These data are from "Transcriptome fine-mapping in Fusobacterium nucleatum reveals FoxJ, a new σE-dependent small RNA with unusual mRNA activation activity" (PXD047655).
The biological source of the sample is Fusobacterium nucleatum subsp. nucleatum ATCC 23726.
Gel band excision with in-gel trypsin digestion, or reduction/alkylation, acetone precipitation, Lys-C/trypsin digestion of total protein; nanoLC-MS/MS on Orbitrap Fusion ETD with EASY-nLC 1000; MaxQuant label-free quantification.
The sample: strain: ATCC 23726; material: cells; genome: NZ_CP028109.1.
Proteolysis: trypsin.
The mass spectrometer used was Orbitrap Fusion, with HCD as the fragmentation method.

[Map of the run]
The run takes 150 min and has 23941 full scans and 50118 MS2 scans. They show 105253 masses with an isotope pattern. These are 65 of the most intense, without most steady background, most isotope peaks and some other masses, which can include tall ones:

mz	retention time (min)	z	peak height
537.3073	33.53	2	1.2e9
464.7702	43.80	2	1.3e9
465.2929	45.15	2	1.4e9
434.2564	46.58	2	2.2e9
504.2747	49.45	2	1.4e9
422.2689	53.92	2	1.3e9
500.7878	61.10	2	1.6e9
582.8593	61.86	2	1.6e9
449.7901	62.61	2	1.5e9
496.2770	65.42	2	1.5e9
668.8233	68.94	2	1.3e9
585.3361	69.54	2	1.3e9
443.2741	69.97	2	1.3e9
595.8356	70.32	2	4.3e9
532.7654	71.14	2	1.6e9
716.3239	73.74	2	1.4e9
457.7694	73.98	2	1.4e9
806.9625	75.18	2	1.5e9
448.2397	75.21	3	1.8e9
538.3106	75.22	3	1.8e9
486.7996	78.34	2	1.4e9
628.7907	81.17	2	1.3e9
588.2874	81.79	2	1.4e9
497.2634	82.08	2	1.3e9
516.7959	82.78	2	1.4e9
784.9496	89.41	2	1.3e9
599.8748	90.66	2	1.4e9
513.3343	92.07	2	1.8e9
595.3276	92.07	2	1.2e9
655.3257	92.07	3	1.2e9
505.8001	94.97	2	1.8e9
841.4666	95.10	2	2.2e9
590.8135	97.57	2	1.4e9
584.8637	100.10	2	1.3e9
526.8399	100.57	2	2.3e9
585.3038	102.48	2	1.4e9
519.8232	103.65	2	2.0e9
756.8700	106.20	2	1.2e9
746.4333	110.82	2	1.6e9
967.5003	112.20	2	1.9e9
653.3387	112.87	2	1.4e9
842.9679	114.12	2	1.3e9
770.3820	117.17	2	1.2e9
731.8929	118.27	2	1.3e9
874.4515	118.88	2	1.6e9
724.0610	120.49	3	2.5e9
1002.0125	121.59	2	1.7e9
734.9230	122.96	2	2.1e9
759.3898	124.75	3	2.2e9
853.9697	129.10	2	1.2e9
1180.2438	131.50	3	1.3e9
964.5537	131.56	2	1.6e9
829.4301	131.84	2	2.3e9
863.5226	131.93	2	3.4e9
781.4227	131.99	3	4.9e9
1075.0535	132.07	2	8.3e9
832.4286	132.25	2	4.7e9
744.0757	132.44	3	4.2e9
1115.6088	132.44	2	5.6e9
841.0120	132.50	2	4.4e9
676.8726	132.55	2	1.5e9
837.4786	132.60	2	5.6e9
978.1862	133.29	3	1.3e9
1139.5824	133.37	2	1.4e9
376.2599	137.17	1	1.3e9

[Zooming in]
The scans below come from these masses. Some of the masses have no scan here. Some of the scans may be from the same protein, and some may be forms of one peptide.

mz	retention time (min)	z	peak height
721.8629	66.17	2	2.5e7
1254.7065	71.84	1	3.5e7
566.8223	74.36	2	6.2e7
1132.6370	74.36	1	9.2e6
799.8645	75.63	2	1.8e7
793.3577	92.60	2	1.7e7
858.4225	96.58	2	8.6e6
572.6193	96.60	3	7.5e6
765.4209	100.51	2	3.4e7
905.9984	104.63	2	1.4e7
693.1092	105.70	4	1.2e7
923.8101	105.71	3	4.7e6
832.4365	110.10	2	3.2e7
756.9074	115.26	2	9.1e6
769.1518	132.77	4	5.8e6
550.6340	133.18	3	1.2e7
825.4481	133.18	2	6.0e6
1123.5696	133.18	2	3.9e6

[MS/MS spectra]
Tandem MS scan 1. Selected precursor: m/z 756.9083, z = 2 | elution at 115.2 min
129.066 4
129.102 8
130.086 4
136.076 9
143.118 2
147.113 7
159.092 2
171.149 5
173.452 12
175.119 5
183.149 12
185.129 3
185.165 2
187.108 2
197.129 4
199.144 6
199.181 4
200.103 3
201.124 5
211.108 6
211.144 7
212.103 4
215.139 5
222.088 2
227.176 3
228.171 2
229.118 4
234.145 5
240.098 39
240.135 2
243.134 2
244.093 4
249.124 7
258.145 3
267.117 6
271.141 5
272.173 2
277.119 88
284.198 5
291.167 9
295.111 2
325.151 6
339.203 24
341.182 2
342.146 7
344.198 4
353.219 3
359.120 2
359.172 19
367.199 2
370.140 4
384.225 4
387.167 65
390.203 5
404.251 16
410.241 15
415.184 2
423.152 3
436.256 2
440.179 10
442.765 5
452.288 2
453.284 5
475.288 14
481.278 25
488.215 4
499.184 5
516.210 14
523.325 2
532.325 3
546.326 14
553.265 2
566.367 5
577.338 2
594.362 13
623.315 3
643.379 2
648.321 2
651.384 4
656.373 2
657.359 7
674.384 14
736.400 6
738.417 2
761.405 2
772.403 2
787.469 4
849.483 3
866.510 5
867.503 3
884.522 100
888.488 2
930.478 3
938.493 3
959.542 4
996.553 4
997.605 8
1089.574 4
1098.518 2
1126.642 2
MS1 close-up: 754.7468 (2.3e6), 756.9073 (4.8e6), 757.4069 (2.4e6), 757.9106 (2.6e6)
First choice: [-17.0265]-QQFEIPIQAALGSK
Estimated confidence: 99%
Annotated peaks: 129.102 [y1-H2O] | 130.086 [y1-NH3] | 147.113 [y1] | 183.149 [int(IP-CO)] | 185.129 [int(AL)] | 200.103 [int(QA)] | 211.144 [int(IP)] | 212.103 [a2] | 215.139 [int(EI-CO)] | 222.088 [b2-H2O] | 234.145 [y2] | 240.098 [b2] | 240.135 [int(LGS-H2O)] | 243.134 [int(EI)] | 249.124 [int(FE-CO)] | 258.145 [int(LGS)] | 271.141 [int(QAA)] | 277.119 [int(FE)] | 291.167 [y3] | 339.203 [int(PIQ)] | 359.172 [a3] | 370.140 [b3-NH3] | 384.225 [int(IQAA)] | 387.167 [b3] | 390.203 [int(FEI)] | 404.251 [y4] | 410.241 [int(PIQA)] | 442.765 [y9 2+] | 452.288 [int(IPIQ)] | 475.288 [y5] | 481.278 [int(PIQAA)] | 488.215 [a4] | 499.184 [b4-NH3] | 516.210 [b4] | 546.326 [y6] | 594.362 [int(PIQAAL)] | 656.373 [y7-H2O] | 657.359 [y7-NH3] | 674.384 [y7] | 787.469 [y8] | 866.510 [y9-H2O] | 867.503 [y9-NH3] | 884.522 [y9] | 997.605 [y10] | 1126.642 [y11]

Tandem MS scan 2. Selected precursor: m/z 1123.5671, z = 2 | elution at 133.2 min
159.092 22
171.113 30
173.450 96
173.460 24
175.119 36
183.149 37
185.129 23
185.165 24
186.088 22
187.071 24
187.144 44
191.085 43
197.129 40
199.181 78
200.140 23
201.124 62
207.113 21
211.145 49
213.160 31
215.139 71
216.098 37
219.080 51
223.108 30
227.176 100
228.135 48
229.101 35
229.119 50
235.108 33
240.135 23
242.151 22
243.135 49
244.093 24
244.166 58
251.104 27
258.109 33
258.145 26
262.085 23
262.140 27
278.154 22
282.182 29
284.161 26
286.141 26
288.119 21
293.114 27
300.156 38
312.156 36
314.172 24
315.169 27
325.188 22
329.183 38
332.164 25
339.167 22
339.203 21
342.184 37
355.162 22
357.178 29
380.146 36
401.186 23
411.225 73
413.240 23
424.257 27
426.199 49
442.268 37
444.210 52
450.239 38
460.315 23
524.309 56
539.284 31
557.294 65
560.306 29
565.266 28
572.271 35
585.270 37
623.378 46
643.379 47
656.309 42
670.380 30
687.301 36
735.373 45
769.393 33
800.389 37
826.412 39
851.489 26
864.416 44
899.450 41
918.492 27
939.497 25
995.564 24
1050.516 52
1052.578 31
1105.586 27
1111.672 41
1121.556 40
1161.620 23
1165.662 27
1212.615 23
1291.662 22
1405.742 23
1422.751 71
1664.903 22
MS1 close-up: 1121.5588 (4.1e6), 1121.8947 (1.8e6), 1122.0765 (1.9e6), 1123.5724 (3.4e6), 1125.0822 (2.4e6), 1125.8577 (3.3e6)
First choice: SMLSYELPLAEIVIDFYDK
Estimated confidence: 90%
Annotated peaks: 191.085 [a2] | 219.080 [b2] | 262.140 [y2] | 332.164 [b3] | 401.186 [b4-H2O] | 572.271 [y4] | 687.301 [y5] | 800.389 [y6] | 899.450 [y7] | 1212.615 [y10] | 1405.742 [y12-NH3] | 1422.751 [y12]

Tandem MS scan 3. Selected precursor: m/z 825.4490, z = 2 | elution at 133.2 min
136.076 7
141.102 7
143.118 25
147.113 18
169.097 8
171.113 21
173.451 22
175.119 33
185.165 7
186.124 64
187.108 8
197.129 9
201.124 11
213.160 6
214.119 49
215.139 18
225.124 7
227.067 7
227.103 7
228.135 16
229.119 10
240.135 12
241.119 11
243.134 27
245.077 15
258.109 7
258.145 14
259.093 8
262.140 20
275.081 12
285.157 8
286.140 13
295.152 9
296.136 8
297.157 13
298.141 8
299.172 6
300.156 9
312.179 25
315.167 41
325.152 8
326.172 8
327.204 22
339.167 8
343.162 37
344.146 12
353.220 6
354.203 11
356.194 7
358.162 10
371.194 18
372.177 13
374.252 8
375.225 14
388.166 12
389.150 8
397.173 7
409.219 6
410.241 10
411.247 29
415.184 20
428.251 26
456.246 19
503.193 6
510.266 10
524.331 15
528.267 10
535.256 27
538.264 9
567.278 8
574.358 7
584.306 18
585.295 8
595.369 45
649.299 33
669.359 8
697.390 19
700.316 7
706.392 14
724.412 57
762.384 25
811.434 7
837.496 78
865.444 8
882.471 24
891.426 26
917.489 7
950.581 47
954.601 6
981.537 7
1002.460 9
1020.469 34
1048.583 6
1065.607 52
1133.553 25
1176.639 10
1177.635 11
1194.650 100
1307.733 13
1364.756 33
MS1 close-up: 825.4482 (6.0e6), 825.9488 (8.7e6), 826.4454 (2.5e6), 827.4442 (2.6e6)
First choice: N[+0.9840]GIGIEDILEAIVHR
Estimated confidence: 98%
Annotated peaks: 175.119 [y1] | 228.135 [int(GIG)] | 258.145 [a3] | 286.140 [b3] | 295.152 [y2-NH3] | 300.156 [int(GIE)] | 312.179 [y2] | 315.167 [a4] | 325.152 [b4-H2O] | 343.162 [b4] | 358.162 [int(IED)] | 411.247 [y3] | 415.184 [int(GIED)] | 428.251 [a5] | 456.246 [b5] | 524.331 [y4] | 567.278 [b6-H2O] | 585.295 [b6] | 595.369 [y5] | 700.316 [b7] | 724.412 [y6] | 837.496 [y7] | 950.581 [y8] | 1048.583 [y9-NH3] | 1065.607 [y9] | 1176.639 [y10-H2O] | 1177.635 [y10-H2O iso1] | 1194.650 [y10] | 1307.733 [y11] | 1364.756 [y12]

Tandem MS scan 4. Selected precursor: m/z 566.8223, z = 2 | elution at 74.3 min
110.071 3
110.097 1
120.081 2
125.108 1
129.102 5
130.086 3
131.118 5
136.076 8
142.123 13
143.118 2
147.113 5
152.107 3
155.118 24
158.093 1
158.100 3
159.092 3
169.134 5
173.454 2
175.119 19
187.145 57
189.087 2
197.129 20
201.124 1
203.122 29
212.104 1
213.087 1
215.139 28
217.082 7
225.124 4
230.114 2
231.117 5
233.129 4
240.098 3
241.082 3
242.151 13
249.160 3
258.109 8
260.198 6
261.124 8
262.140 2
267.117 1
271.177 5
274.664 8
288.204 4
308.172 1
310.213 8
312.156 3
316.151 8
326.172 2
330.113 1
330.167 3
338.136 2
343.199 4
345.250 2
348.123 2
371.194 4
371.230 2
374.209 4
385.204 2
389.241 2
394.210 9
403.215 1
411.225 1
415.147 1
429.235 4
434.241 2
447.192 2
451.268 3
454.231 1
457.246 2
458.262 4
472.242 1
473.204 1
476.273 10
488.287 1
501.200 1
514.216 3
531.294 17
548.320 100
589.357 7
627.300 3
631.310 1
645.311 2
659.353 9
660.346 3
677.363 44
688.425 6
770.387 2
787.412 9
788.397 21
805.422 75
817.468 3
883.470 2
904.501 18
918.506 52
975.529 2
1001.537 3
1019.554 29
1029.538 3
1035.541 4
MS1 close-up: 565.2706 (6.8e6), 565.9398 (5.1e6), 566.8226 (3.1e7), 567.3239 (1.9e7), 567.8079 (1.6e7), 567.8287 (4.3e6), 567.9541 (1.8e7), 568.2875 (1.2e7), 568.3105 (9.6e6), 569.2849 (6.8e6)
First choice: ITIQEPYIR
Estimated confidence: 99%
Annotated peaks: 136.076 [Y immonium] | 158.093 [y1-NH3] | 175.119 [y1] | 187.145 [a2] | 197.129 [b2-H2O] | 215.139 [b2] | 230.114 [int(QE-CO)] | 233.129 [int(PY-CO)] | 240.098 [int(QE-H2O)] | 242.151 [int(IQ)] | 258.109 [int(QE)] | 261.124 [int(PY)] | 271.177 [y2-NH3] | 274.664 [y4 2+] | 288.204 [y2] | 310.213 [b3-H2O] | 343.199 [int(TIQ)] | 371.194 [int(IQE)] | 374.209 [int(PYI)] | 394.210 [y6-H2O 2+] | 403.215 [y6 2+] | 434.241 [y3-NH3] | 451.268 [y3] | 472.242 [int(TIQE)] | 531.294 [y4-NH3] | 548.320 [y4] | 659.353 [y5-H2O] | 677.363 [y5] | 787.412 [y6-H2O] | 788.397 [y6-NH3] | 805.422 [y6] | 918.506 [y7] | 1001.537 [y8-H2O] | 1019.554 [y8]
Probable co-eluting peptide: VMSEVISEIK, charge 2, m/z 567.81; its peaks: 147.113 [y1] | 231.117 [b2] | 260.198 [y2] | 389.241 [y3] | 447.192 [b4] | 476.273 [y4] | 589.357 [y5] | 688.425 [y6] | 817.468 [y7] | 904.501 [y8] | 1035.541 [y9]

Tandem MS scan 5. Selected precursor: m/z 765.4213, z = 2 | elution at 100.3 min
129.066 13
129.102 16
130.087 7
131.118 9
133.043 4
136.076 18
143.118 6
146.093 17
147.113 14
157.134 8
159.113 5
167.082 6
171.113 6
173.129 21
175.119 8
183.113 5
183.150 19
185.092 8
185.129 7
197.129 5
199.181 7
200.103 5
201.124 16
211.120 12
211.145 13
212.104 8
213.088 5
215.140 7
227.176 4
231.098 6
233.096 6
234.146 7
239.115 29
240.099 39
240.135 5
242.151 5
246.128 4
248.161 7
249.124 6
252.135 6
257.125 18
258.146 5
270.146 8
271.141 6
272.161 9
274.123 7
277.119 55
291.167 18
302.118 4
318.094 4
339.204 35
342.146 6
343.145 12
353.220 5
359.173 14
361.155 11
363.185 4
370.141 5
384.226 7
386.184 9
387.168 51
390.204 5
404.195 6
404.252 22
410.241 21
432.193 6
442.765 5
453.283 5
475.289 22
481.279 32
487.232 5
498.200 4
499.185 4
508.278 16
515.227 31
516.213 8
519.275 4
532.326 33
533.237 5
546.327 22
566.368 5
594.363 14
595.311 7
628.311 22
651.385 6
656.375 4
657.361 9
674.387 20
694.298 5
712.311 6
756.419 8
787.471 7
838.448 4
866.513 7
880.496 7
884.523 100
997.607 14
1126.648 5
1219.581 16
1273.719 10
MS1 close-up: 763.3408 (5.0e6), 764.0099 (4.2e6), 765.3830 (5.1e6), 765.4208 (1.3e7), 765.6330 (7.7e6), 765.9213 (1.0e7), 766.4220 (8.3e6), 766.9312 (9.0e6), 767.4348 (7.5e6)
Against scan 1, this peptide measures about 17.03 Da heavier. Shared peaks include scan 1's y5, y6, y7, y8, y9, y9 2+, y10 and y11. Moved by the same mass: scan 1's b2 to 257.125, b3 to 404.195, b4 to 533.237.
First choice: QQFEIPIQAALGSK
Estimated confidence: 99%
Annotated peaks: 129.102 [y1-H2O] | 130.087 [y1-NH3] | 143.118 [int(LG-CO)] | 147.113 [y1] | 157.134 [int(AL-CO)] | 171.113 [int(LG)] | 183.150 [int(IP-CO)] | 185.129 [int(AL)] | 200.103 [int(QA)] | 211.145 [int(IP)] | 234.146 [y2] | 239.115 [b2-H2O] | 240.099 [b2-NH3] | 240.135 [int(LGS-H2O)] | 242.151 [int(IQ)] | 249.124 [int(FE-CO)] | 257.125 [b2] | 258.146 [int(LGS)] | 271.141 [int(QAA)] | 277.119 [int(FE)] | 291.167 [y3] | 339.204 [int(PIQ)] | 384.226 [int(IQAA)] | 386.184 [b3-H2O] | 387.168 [b3-NH3] | 390.204 [int(FEI)] | 404.195 [b3] | 404.252 [y4] | 410.241 [int(PIQA)] | 442.765 [y9 2+] | 475.289 [y5] | 481.279 [int(PIQAA)] | 515.227 [b4-H2O] | 516.213 [b4-NH3] | 533.237 [b4] | 546.327 [y6] | 594.363 [int(PIQAAL)] | 628.311 [b5-H2O] | 656.375 [y7-H2O] | 657.361 [y7-NH3] | 674.387 [y7] | 756.419 [parent-H2O 2+] | 787.471 [y8] | 838.448 [b7-H2O] | 866.513 [y9-H2O] | 884.523 [y9] | 997.607 [y10] | 1126.648 [y11] | 1273.719 [y12]

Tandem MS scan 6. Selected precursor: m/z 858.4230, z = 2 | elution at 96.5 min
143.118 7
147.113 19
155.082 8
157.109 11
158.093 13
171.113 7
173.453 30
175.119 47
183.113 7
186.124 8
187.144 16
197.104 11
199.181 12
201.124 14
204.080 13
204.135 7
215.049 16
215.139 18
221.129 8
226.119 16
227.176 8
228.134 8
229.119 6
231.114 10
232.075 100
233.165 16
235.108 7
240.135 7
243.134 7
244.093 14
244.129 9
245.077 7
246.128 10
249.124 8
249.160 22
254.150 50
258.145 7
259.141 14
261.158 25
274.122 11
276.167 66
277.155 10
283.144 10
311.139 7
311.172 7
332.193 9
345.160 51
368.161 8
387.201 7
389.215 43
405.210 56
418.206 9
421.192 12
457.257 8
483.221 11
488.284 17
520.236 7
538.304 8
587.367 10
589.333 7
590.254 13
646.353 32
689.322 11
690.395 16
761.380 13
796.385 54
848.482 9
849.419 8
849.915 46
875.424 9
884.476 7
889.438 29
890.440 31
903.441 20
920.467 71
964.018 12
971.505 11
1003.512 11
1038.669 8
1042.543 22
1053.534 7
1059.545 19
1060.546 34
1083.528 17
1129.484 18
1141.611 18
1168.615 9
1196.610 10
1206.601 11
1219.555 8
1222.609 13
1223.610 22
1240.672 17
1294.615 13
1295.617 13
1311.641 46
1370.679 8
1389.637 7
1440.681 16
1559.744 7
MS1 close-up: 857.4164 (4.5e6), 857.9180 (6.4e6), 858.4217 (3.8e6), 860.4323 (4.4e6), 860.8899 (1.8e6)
First choice: RGIFISMDYLDETR
Estimated confidence: 99%
Annotated peaks: 157.109 [y1-H2O] | 158.093 [y1-NH3] | 175.119 [y1] | 197.104 [b2-NH3] | 259.141 [y2-NH3] | 276.167 [y2] | 387.201 [y3-H2O] | 405.210 [y3] | 457.257 [b4-NH3] | 520.236 [y4] | 587.367 [b5] | 796.385 [y6] | 849.419 [parent-H2O 2+] | 849.915 [parent-NH3 2+] | 903.441 [b8-NH3] | 920.467 [b8] | 1083.528 [b9] | 1129.484 [y9] | 1168.615 [a10] | 1196.610 [b10] | 1294.615 [b11-NH3] | 1295.617 [b11-NH3 iso1] | 1311.641 [b11] | 1389.637 [y11] | 1440.681 [b12] | 1559.744 [y13]
Probable co-eluting peptide: AC[+57.0215]LFYGLGADGTVGANK, charge 2, m/z 857.42; its peaks: 147.113 [y1] | 232.075 [b2] | 261.158 [y2] | 332.193 [y3] | 345.160 [b3] | 389.215 [y4] | 488.284 [y5] | 589.333 [y6] | 646.353 [y7] | 761.380 [y8] | 889.438 [y10] | 1059.545 [y12] | 1222.609 [y13]

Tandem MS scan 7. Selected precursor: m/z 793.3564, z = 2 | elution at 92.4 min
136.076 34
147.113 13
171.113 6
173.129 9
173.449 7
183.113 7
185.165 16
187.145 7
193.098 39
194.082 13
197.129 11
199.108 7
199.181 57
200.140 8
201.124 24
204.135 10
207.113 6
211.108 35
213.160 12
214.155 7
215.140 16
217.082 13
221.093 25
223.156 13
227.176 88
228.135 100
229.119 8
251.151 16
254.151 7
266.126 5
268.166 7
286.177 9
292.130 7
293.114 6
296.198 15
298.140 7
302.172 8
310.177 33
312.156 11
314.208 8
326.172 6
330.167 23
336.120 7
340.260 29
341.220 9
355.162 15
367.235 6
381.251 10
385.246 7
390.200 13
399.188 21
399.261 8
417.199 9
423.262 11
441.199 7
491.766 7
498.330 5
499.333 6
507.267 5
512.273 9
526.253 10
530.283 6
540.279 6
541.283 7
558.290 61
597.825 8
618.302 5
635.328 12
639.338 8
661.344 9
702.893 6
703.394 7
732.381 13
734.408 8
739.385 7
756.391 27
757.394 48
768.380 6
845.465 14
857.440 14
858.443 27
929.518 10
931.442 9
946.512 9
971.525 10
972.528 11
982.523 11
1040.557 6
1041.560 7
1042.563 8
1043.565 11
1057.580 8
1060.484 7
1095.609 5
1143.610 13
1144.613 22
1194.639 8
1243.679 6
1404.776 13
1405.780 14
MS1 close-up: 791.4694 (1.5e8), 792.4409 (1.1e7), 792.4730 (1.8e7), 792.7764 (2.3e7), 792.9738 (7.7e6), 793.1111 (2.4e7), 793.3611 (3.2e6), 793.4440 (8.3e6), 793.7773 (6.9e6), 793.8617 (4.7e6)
First choice: GYASFEYELSEYK
Estimated confidence: 90%
Annotated peaks: 136.076 [Y immonium] | 147.113 [y1] | 193.098 [a2] | 221.093 [b2] | 292.130 [b3] | 310.177 [y2] | 526.253 [y4] | 639.338 [y5] | 768.380 [y6] | 931.442 [y7] | 1060.484 [y8]

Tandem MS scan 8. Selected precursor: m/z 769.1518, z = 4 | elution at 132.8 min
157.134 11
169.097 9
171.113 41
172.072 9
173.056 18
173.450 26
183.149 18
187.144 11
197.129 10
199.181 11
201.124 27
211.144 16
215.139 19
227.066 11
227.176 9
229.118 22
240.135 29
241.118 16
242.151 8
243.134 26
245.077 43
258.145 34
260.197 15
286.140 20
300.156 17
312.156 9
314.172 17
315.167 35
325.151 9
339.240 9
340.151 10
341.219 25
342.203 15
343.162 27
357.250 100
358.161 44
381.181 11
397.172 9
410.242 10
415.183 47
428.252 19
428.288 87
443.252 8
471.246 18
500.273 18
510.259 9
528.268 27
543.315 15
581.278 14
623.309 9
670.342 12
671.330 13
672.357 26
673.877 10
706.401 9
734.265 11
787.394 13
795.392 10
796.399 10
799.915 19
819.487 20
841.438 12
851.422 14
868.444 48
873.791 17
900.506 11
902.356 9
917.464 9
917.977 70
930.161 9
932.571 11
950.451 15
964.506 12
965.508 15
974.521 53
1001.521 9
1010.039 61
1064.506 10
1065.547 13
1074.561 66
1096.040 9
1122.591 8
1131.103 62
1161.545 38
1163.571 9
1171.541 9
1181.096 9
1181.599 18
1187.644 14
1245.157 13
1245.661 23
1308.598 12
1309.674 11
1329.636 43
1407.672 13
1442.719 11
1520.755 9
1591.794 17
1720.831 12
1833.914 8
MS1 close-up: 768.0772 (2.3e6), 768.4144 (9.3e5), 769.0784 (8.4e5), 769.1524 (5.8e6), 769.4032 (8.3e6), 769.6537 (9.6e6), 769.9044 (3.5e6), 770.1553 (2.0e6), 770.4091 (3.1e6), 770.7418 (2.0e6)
First choice: N[+0.9840]GIGIEDILEAIVHRIPAPNYDEDAPLK
Estimated confidence: 95%
Annotated peaks: 169.097 [int(PA)] | 171.113 [int(GI)] | 173.056 [b2] | 183.149 [int(IP-CO)] | 199.181 [int(IL-CO)] | 201.124 [int(DI-CO)] | 211.144 [int(IP)] | 215.139 [int(IE-CO)] | 227.066 [int(ED-H2O)] | 227.176 [int(IL)] | 229.118 [int(DI)] | 243.134 [int(IE)] | 245.077 [int(ED)] | 258.145 [a3] | 260.197 [y2] | 286.140 [b3] | 300.156 [int(GIE)] | 314.172 [int(LEA)] | 315.167 [a4] | 325.151 [b4-H2O] | 339.240 [y3-H2O] | 340.151 [int(IED-H2O)] | 341.219 [int(GIGI)] | 342.203 [int(DIL)] | 343.162 [b4] | 357.250 [y3] | 358.161 [int(IED)] | 415.183 [int(GIED)] | 428.288 [y4] | 471.246 [int(IEDI)] | 543.315 [y5] | 581.278 [y10 2+] | 672.357 [y6] | 734.265 [int(PNYDED)] | 795.392 [b8-H2O] | 799.915 [y14 2+] | 868.444 [y15 2+] | 917.977 [y16 2+] | 930.161 [y25 3+] | 950.451 [y8] | 965.508 [y17-H2O 2+] | 974.521 [y17 2+] | 1001.521 [y18-NH3 2+] | 1010.039 [y18 2+] | 1065.547 [y19-H2O 2+] | 1074.561 [y19 2+] | 1122.591 [y20-NH3 2+] | 1131.103 [y20 2+] | 1161.545 [y10] | 1187.644 [y21 2+] | 1245.157 [y22 2+] | 1245.661 [y22 2+ iso1] | 1309.674 [y23 2+] | 1329.636 [y12] | 1442.719 [y13]

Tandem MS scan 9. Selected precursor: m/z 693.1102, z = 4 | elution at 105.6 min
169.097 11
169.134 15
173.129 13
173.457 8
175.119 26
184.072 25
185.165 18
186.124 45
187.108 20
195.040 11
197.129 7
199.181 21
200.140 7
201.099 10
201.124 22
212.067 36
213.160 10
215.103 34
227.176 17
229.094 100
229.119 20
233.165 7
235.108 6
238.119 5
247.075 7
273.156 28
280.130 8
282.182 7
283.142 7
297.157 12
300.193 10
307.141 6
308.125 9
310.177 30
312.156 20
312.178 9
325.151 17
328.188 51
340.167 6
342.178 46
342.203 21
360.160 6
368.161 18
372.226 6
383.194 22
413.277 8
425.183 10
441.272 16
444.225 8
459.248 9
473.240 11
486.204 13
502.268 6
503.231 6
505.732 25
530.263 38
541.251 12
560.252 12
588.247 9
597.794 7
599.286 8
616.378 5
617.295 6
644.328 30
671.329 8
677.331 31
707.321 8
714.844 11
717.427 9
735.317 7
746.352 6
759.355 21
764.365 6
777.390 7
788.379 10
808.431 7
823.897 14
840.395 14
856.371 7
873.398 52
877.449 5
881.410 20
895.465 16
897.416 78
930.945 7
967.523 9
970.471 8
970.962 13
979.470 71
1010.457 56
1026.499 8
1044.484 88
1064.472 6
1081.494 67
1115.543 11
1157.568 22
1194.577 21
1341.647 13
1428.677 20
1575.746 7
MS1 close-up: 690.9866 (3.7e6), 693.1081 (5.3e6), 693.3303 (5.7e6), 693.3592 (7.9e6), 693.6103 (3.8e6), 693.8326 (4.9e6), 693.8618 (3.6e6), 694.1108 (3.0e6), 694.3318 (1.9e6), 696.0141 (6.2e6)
First choice: VDILVSGKPVDAFSFIAHNDNAFHR
Estimated confidence: 99%
Annotated peaks: 175.119 [y1] | 187.108 [a2] | 215.103 [b2] | 273.156 [int(SGK)] | 300.193 [a3] | 310.177 [b3-H2O] | 312.156 [int(PVD)] | 312.178 [y2] | 328.188 [b3] | 342.203 [int(DIL)] | 372.226 [int(VSGK)] | 383.194 [int(PVDA)] | 413.277 [a4] | 441.272 [b4] | 459.248 [y3] | 505.732 [y8 2+] | 530.263 [int(PVDAF)] | 541.251 [y9 2+] | 597.794 [y10 2+] | 617.295 [int(PVDAFS)] | 644.328 [y5] | 671.329 [y11 2+] | 714.844 [y12 2+] | 759.355 [y6] | 788.379 [y13 2+] | 823.897 [y14 2+] | 856.371 [y7-NH3] | 873.398 [y7] | 881.410 [y15 2+] | 930.945 [y16 2+] | 970.471 [y17-H2O 2+] | 970.962 [y17-NH3 2+] | 979.470 [y17 2+] | 1010.457 [y8] | 1064.472 [y9-NH3] | 1081.494 [y9] | 1115.543 [y20 2+] | 1194.577 [y10] | 1341.647 [y11] | 1428.677 [y12] | 1575.746 [y13]

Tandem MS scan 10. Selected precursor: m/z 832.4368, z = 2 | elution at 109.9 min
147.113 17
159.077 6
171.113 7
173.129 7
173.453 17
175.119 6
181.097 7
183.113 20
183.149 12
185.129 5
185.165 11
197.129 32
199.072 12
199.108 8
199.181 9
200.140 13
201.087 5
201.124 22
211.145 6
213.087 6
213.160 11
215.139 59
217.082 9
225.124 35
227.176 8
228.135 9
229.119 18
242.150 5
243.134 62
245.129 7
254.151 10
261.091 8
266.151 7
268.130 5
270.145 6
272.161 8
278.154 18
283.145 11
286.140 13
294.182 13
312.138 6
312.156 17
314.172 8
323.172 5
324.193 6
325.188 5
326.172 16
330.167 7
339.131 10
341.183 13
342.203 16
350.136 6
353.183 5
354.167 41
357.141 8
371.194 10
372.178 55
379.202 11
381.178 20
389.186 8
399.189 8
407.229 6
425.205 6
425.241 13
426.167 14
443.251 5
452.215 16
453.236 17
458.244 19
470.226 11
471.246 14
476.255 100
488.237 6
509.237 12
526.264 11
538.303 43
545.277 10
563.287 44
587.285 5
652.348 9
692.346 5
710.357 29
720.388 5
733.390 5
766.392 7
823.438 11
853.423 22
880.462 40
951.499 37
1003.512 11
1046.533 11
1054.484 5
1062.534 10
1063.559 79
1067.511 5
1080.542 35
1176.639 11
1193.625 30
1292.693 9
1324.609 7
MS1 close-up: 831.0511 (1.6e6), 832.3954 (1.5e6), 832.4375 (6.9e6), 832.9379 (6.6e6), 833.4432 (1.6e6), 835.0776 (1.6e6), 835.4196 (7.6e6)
First choice: ELEVLEAGIFSPTMK
Estimated confidence: 99%
Annotated peaks: 147.113 [y1] | 171.113 [int(GI)] | 181.097 [int(PT-H2O)] | 185.165 [int(VL-CO)] | 199.108 [int(PT)] | 201.087 [int(EA)] | 201.124 [int(EV-CO)] | 213.160 [int(VL)] | 215.139 [a2] | 225.124 [b2-H2O] | 229.119 [int(EV)] | 242.150 [int(AGI)] | 243.134 [b2] | 268.130 [int(SPT-H2O)] | 278.154 [y2] | 286.140 [int(SPT)] | 314.172 [int(LEA)] | 324.193 [int(LEV-H2O)] | 342.203 [int(LEV)] | 354.167 [b3-H2O] | 371.194 [int(LEAG)] | 372.178 [b3] | 379.202 [y3] | 443.251 [a4] | 453.236 [b4-H2O] | 458.244 [y4-H2O] | 471.246 [b4] | 476.255 [y4] | 545.277 [y5-H2O] | 563.287 [y5] | 692.346 [y6-H2O] | 710.357 [y6] | 766.392 [b7-H2O] | 823.438 [y7] | 880.462 [y8] | 951.499 [y9] | 1062.534 [y10-H2O] | 1080.542 [y10] | 1193.625 [y11] | 1292.693 [y12]

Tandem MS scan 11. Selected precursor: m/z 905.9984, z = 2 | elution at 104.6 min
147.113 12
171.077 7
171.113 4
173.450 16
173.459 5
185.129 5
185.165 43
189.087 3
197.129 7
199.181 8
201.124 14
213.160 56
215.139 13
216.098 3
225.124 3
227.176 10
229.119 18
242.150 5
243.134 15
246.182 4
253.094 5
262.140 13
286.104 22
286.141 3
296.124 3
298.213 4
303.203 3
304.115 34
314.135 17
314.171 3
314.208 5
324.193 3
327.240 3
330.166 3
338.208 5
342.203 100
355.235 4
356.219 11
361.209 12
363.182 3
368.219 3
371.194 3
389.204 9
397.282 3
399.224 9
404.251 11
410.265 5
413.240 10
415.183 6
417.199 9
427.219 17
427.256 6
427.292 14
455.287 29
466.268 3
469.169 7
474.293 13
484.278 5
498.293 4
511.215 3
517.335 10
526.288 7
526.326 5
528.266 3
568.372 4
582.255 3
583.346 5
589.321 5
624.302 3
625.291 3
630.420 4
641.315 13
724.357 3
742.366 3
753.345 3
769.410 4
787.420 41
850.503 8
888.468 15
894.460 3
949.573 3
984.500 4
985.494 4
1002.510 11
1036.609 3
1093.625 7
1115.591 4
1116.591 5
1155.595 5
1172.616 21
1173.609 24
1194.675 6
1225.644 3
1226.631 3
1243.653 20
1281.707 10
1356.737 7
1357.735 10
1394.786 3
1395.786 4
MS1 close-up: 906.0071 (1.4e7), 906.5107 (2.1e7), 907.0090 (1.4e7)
First choice: STDILSTGSVGYIITGVK
Estimated confidence: 98%
Annotated peaks: 147.113 [y1] | 171.077 [b2-H2O] | 189.087 [b2] | 246.182 [y2] | 286.104 [b3-H2O] | 303.203 [y3] | 304.115 [b3] | 389.204 [a4] | 404.251 [y4] | 417.199 [b4] | 517.335 [y5] | 630.420 [y6] | 850.503 [y8] | 949.573 [y9] | 1036.609 [y10] | 1093.625 [y11] | 1194.675 [y12] | 1281.707 [y13] | 1394.786 [y14] | 1395.786 [y14 iso1]

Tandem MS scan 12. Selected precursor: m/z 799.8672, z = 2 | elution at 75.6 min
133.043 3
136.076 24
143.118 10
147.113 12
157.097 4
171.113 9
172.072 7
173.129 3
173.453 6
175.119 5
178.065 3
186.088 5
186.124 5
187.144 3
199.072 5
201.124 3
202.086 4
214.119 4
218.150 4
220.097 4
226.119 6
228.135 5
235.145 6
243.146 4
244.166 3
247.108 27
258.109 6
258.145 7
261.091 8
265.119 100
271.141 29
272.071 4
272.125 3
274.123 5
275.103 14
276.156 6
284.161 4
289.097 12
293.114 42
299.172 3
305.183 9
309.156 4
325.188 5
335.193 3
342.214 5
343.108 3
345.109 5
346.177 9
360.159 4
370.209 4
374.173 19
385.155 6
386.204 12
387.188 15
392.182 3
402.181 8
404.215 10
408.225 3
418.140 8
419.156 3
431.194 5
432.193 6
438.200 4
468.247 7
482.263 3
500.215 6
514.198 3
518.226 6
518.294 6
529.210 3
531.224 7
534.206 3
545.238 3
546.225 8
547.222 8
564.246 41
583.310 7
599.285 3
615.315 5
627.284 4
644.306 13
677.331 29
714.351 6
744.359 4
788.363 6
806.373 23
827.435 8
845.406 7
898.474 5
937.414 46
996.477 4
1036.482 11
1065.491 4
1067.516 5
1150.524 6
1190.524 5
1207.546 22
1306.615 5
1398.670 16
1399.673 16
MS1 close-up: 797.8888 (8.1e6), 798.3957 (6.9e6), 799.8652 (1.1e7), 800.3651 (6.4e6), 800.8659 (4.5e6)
First choice: EYVGNVMELC[+57.0215]QEK
Estimated confidence: 99%
Annotated peaks: 133.043 [C(cam) immonium] | 136.076 [Y immonium] | 147.113 [y1] | 157.097 [int(VG)] | 172.072 [int(GN)] | 186.124 [int(NV-CO)] | 214.119 [int(NV)] | 258.109 [int(QE)] | 258.145 [y2-H2O] | 261.091 [int(ME)] | 265.119 [a2] | 271.141 [int(VGN)] | 274.123 [int(LC[+57.0215])] | 275.103 [b2-H2O] | 276.156 [y2] | 289.097 [int(C[+57.0215]Q)] | 293.114 [b2] | 360.159 [int(VME)] | 370.209 [int(VGNV)] | 374.173 [b3-H2O] | 386.204 [y3-H2O] | 387.188 [y3-NH3] | 392.182 [b3] | 402.181 [int(LC[+57.0215]Q)] | 404.215 [y3] | 418.140 [int(C[+57.0215]QE)] | 431.194 [b4-H2O] | 531.224 [int(ELC[+57.0215]Q)] | 534.206 [int(MELC[+57.0215])] | 545.238 [b5-H2O] | 546.225 [b5-NH3] | 547.222 [y4-NH3] | 564.246 [y4] | 644.306 [b6-H2O] | 677.331 [y5] | 788.363 [y6-H2O] | 806.373 [y6] | 937.414 [y7] | 1036.482 [y8] | 1150.524 [y9] | 1190.524 [y10-NH3] | 1207.546 [y10] | 1306.615 [y11]

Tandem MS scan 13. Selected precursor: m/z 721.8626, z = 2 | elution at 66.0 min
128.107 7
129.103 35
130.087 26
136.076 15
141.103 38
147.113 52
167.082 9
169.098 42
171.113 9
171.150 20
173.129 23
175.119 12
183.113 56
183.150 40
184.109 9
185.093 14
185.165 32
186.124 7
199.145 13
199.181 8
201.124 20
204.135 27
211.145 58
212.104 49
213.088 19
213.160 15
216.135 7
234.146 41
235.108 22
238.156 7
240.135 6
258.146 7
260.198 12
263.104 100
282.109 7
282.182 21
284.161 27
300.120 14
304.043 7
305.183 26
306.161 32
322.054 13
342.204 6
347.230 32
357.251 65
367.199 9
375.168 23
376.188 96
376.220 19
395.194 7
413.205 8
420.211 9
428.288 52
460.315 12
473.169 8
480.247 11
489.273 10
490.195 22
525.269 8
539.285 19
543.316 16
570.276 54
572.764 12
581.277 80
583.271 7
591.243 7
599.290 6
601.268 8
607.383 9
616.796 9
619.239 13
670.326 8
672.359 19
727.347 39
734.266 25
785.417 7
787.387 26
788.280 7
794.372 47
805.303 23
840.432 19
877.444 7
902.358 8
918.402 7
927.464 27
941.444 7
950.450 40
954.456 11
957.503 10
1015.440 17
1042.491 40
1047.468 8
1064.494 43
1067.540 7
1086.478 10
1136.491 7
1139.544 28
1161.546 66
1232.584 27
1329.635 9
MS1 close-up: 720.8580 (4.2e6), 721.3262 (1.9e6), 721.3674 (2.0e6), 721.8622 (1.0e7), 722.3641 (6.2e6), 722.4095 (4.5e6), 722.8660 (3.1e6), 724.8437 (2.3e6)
Compared with scan 8, the neutral mass is about 1630.87 Da lighter. Shared peaks include that scan's y3, y4, y5, y6, y8, y10, y10 2+ and y12.
First choice: IPAPNYDEDAPLK
Estimated confidence: 99%
Annotated peaks: 129.103 [y1-H2O] | 130.087 [y1-NH3] | 136.076 [Y immonium] | 147.113 [y1] | 183.150 [a2] | 211.145 [b2] | 260.198 [y2] | 282.182 [b3] | 357.251 [y3] | 375.168 [int(PNY)] | 428.288 [y4] | 490.195 [int(PNYD)] | 543.316 [y5] | 572.764 [y10-NH3 2+] | 581.277 [y10 2+] | 616.796 [y11 2+] | 619.239 [int(PNYDE)] | 672.359 [y6] | 734.266 [int(PNYDED)] | 787.387 [y7] | 950.450 [y8] | 1015.440 [b9] | 1047.468 [y9-NH3] | 1064.494 [y9] | 1086.478 [b10] | 1161.546 [y10] | 1232.584 [y11] | 1329.635 [y12]
Probable co-eluting peptide: VTTPDSIGMYATGK, charge 2, m/z 720.86; its peaks: 201.124 [b2] | 204.135 [y2] | 305.183 [y3] | 376.220 [y4] | 539.285 [y5] | 670.326 [y6] | 727.347 [y7] | 840.432 [y8] | 927.464 [y9] | 1042.491 [y10] | 1139.544 [y11]

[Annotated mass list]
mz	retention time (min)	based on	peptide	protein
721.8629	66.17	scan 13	IPAPNYDEDAPLK	lepA
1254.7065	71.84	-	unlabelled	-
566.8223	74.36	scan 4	ITIQEPYIR	lepA
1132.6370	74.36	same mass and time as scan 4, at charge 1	ITIQEPYIR	lepA
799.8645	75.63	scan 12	EYVGNVMELC[+57.0215]QEK	lepA
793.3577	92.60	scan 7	GYASFEYELSEYK	lepA
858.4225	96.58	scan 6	RGIFISMDYLDETR	lepA
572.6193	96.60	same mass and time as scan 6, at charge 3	RGIFISMDYLDETR	lepA
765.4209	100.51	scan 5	QQFEIPIQAALGSK	lepA
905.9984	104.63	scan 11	STDILSTGSVGYIITGVK	lepA
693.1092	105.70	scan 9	VDILVSGKPVDAFSFIAHNDNAFHR	lepA
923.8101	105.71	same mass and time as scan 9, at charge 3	VDILVSGKPVDAFSFIAHNDNAFHR	lepA
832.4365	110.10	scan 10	ELEVLEAGIFSPTMK	lepA
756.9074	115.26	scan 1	[-17.0265]-QQFEIPIQAALGSK	lepA
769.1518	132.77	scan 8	N[+0.9840]GIGIEDILEAIVHRIPAPNYDEDAPLK	lepA
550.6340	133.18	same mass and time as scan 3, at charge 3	N[+0.9840]GIGIEDILEAIVHR	lepA
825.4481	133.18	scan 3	N[+0.9840]GIGIEDILEAIVHR	lepA
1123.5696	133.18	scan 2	SMLSYELPLAEIVIDFYDK	lepA

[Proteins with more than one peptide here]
- Scans 1, 2, 3, 4, 5, 6, 7, 8, 9, 10, 11, 12 and 13: 12 peptides of Elongation factor 4 (lepA, Q8RFD1). These scans cover residues 171-198, 237-269, 404-412, 420-465, 472-484, 491-515 and 530-543 of its 604 residues.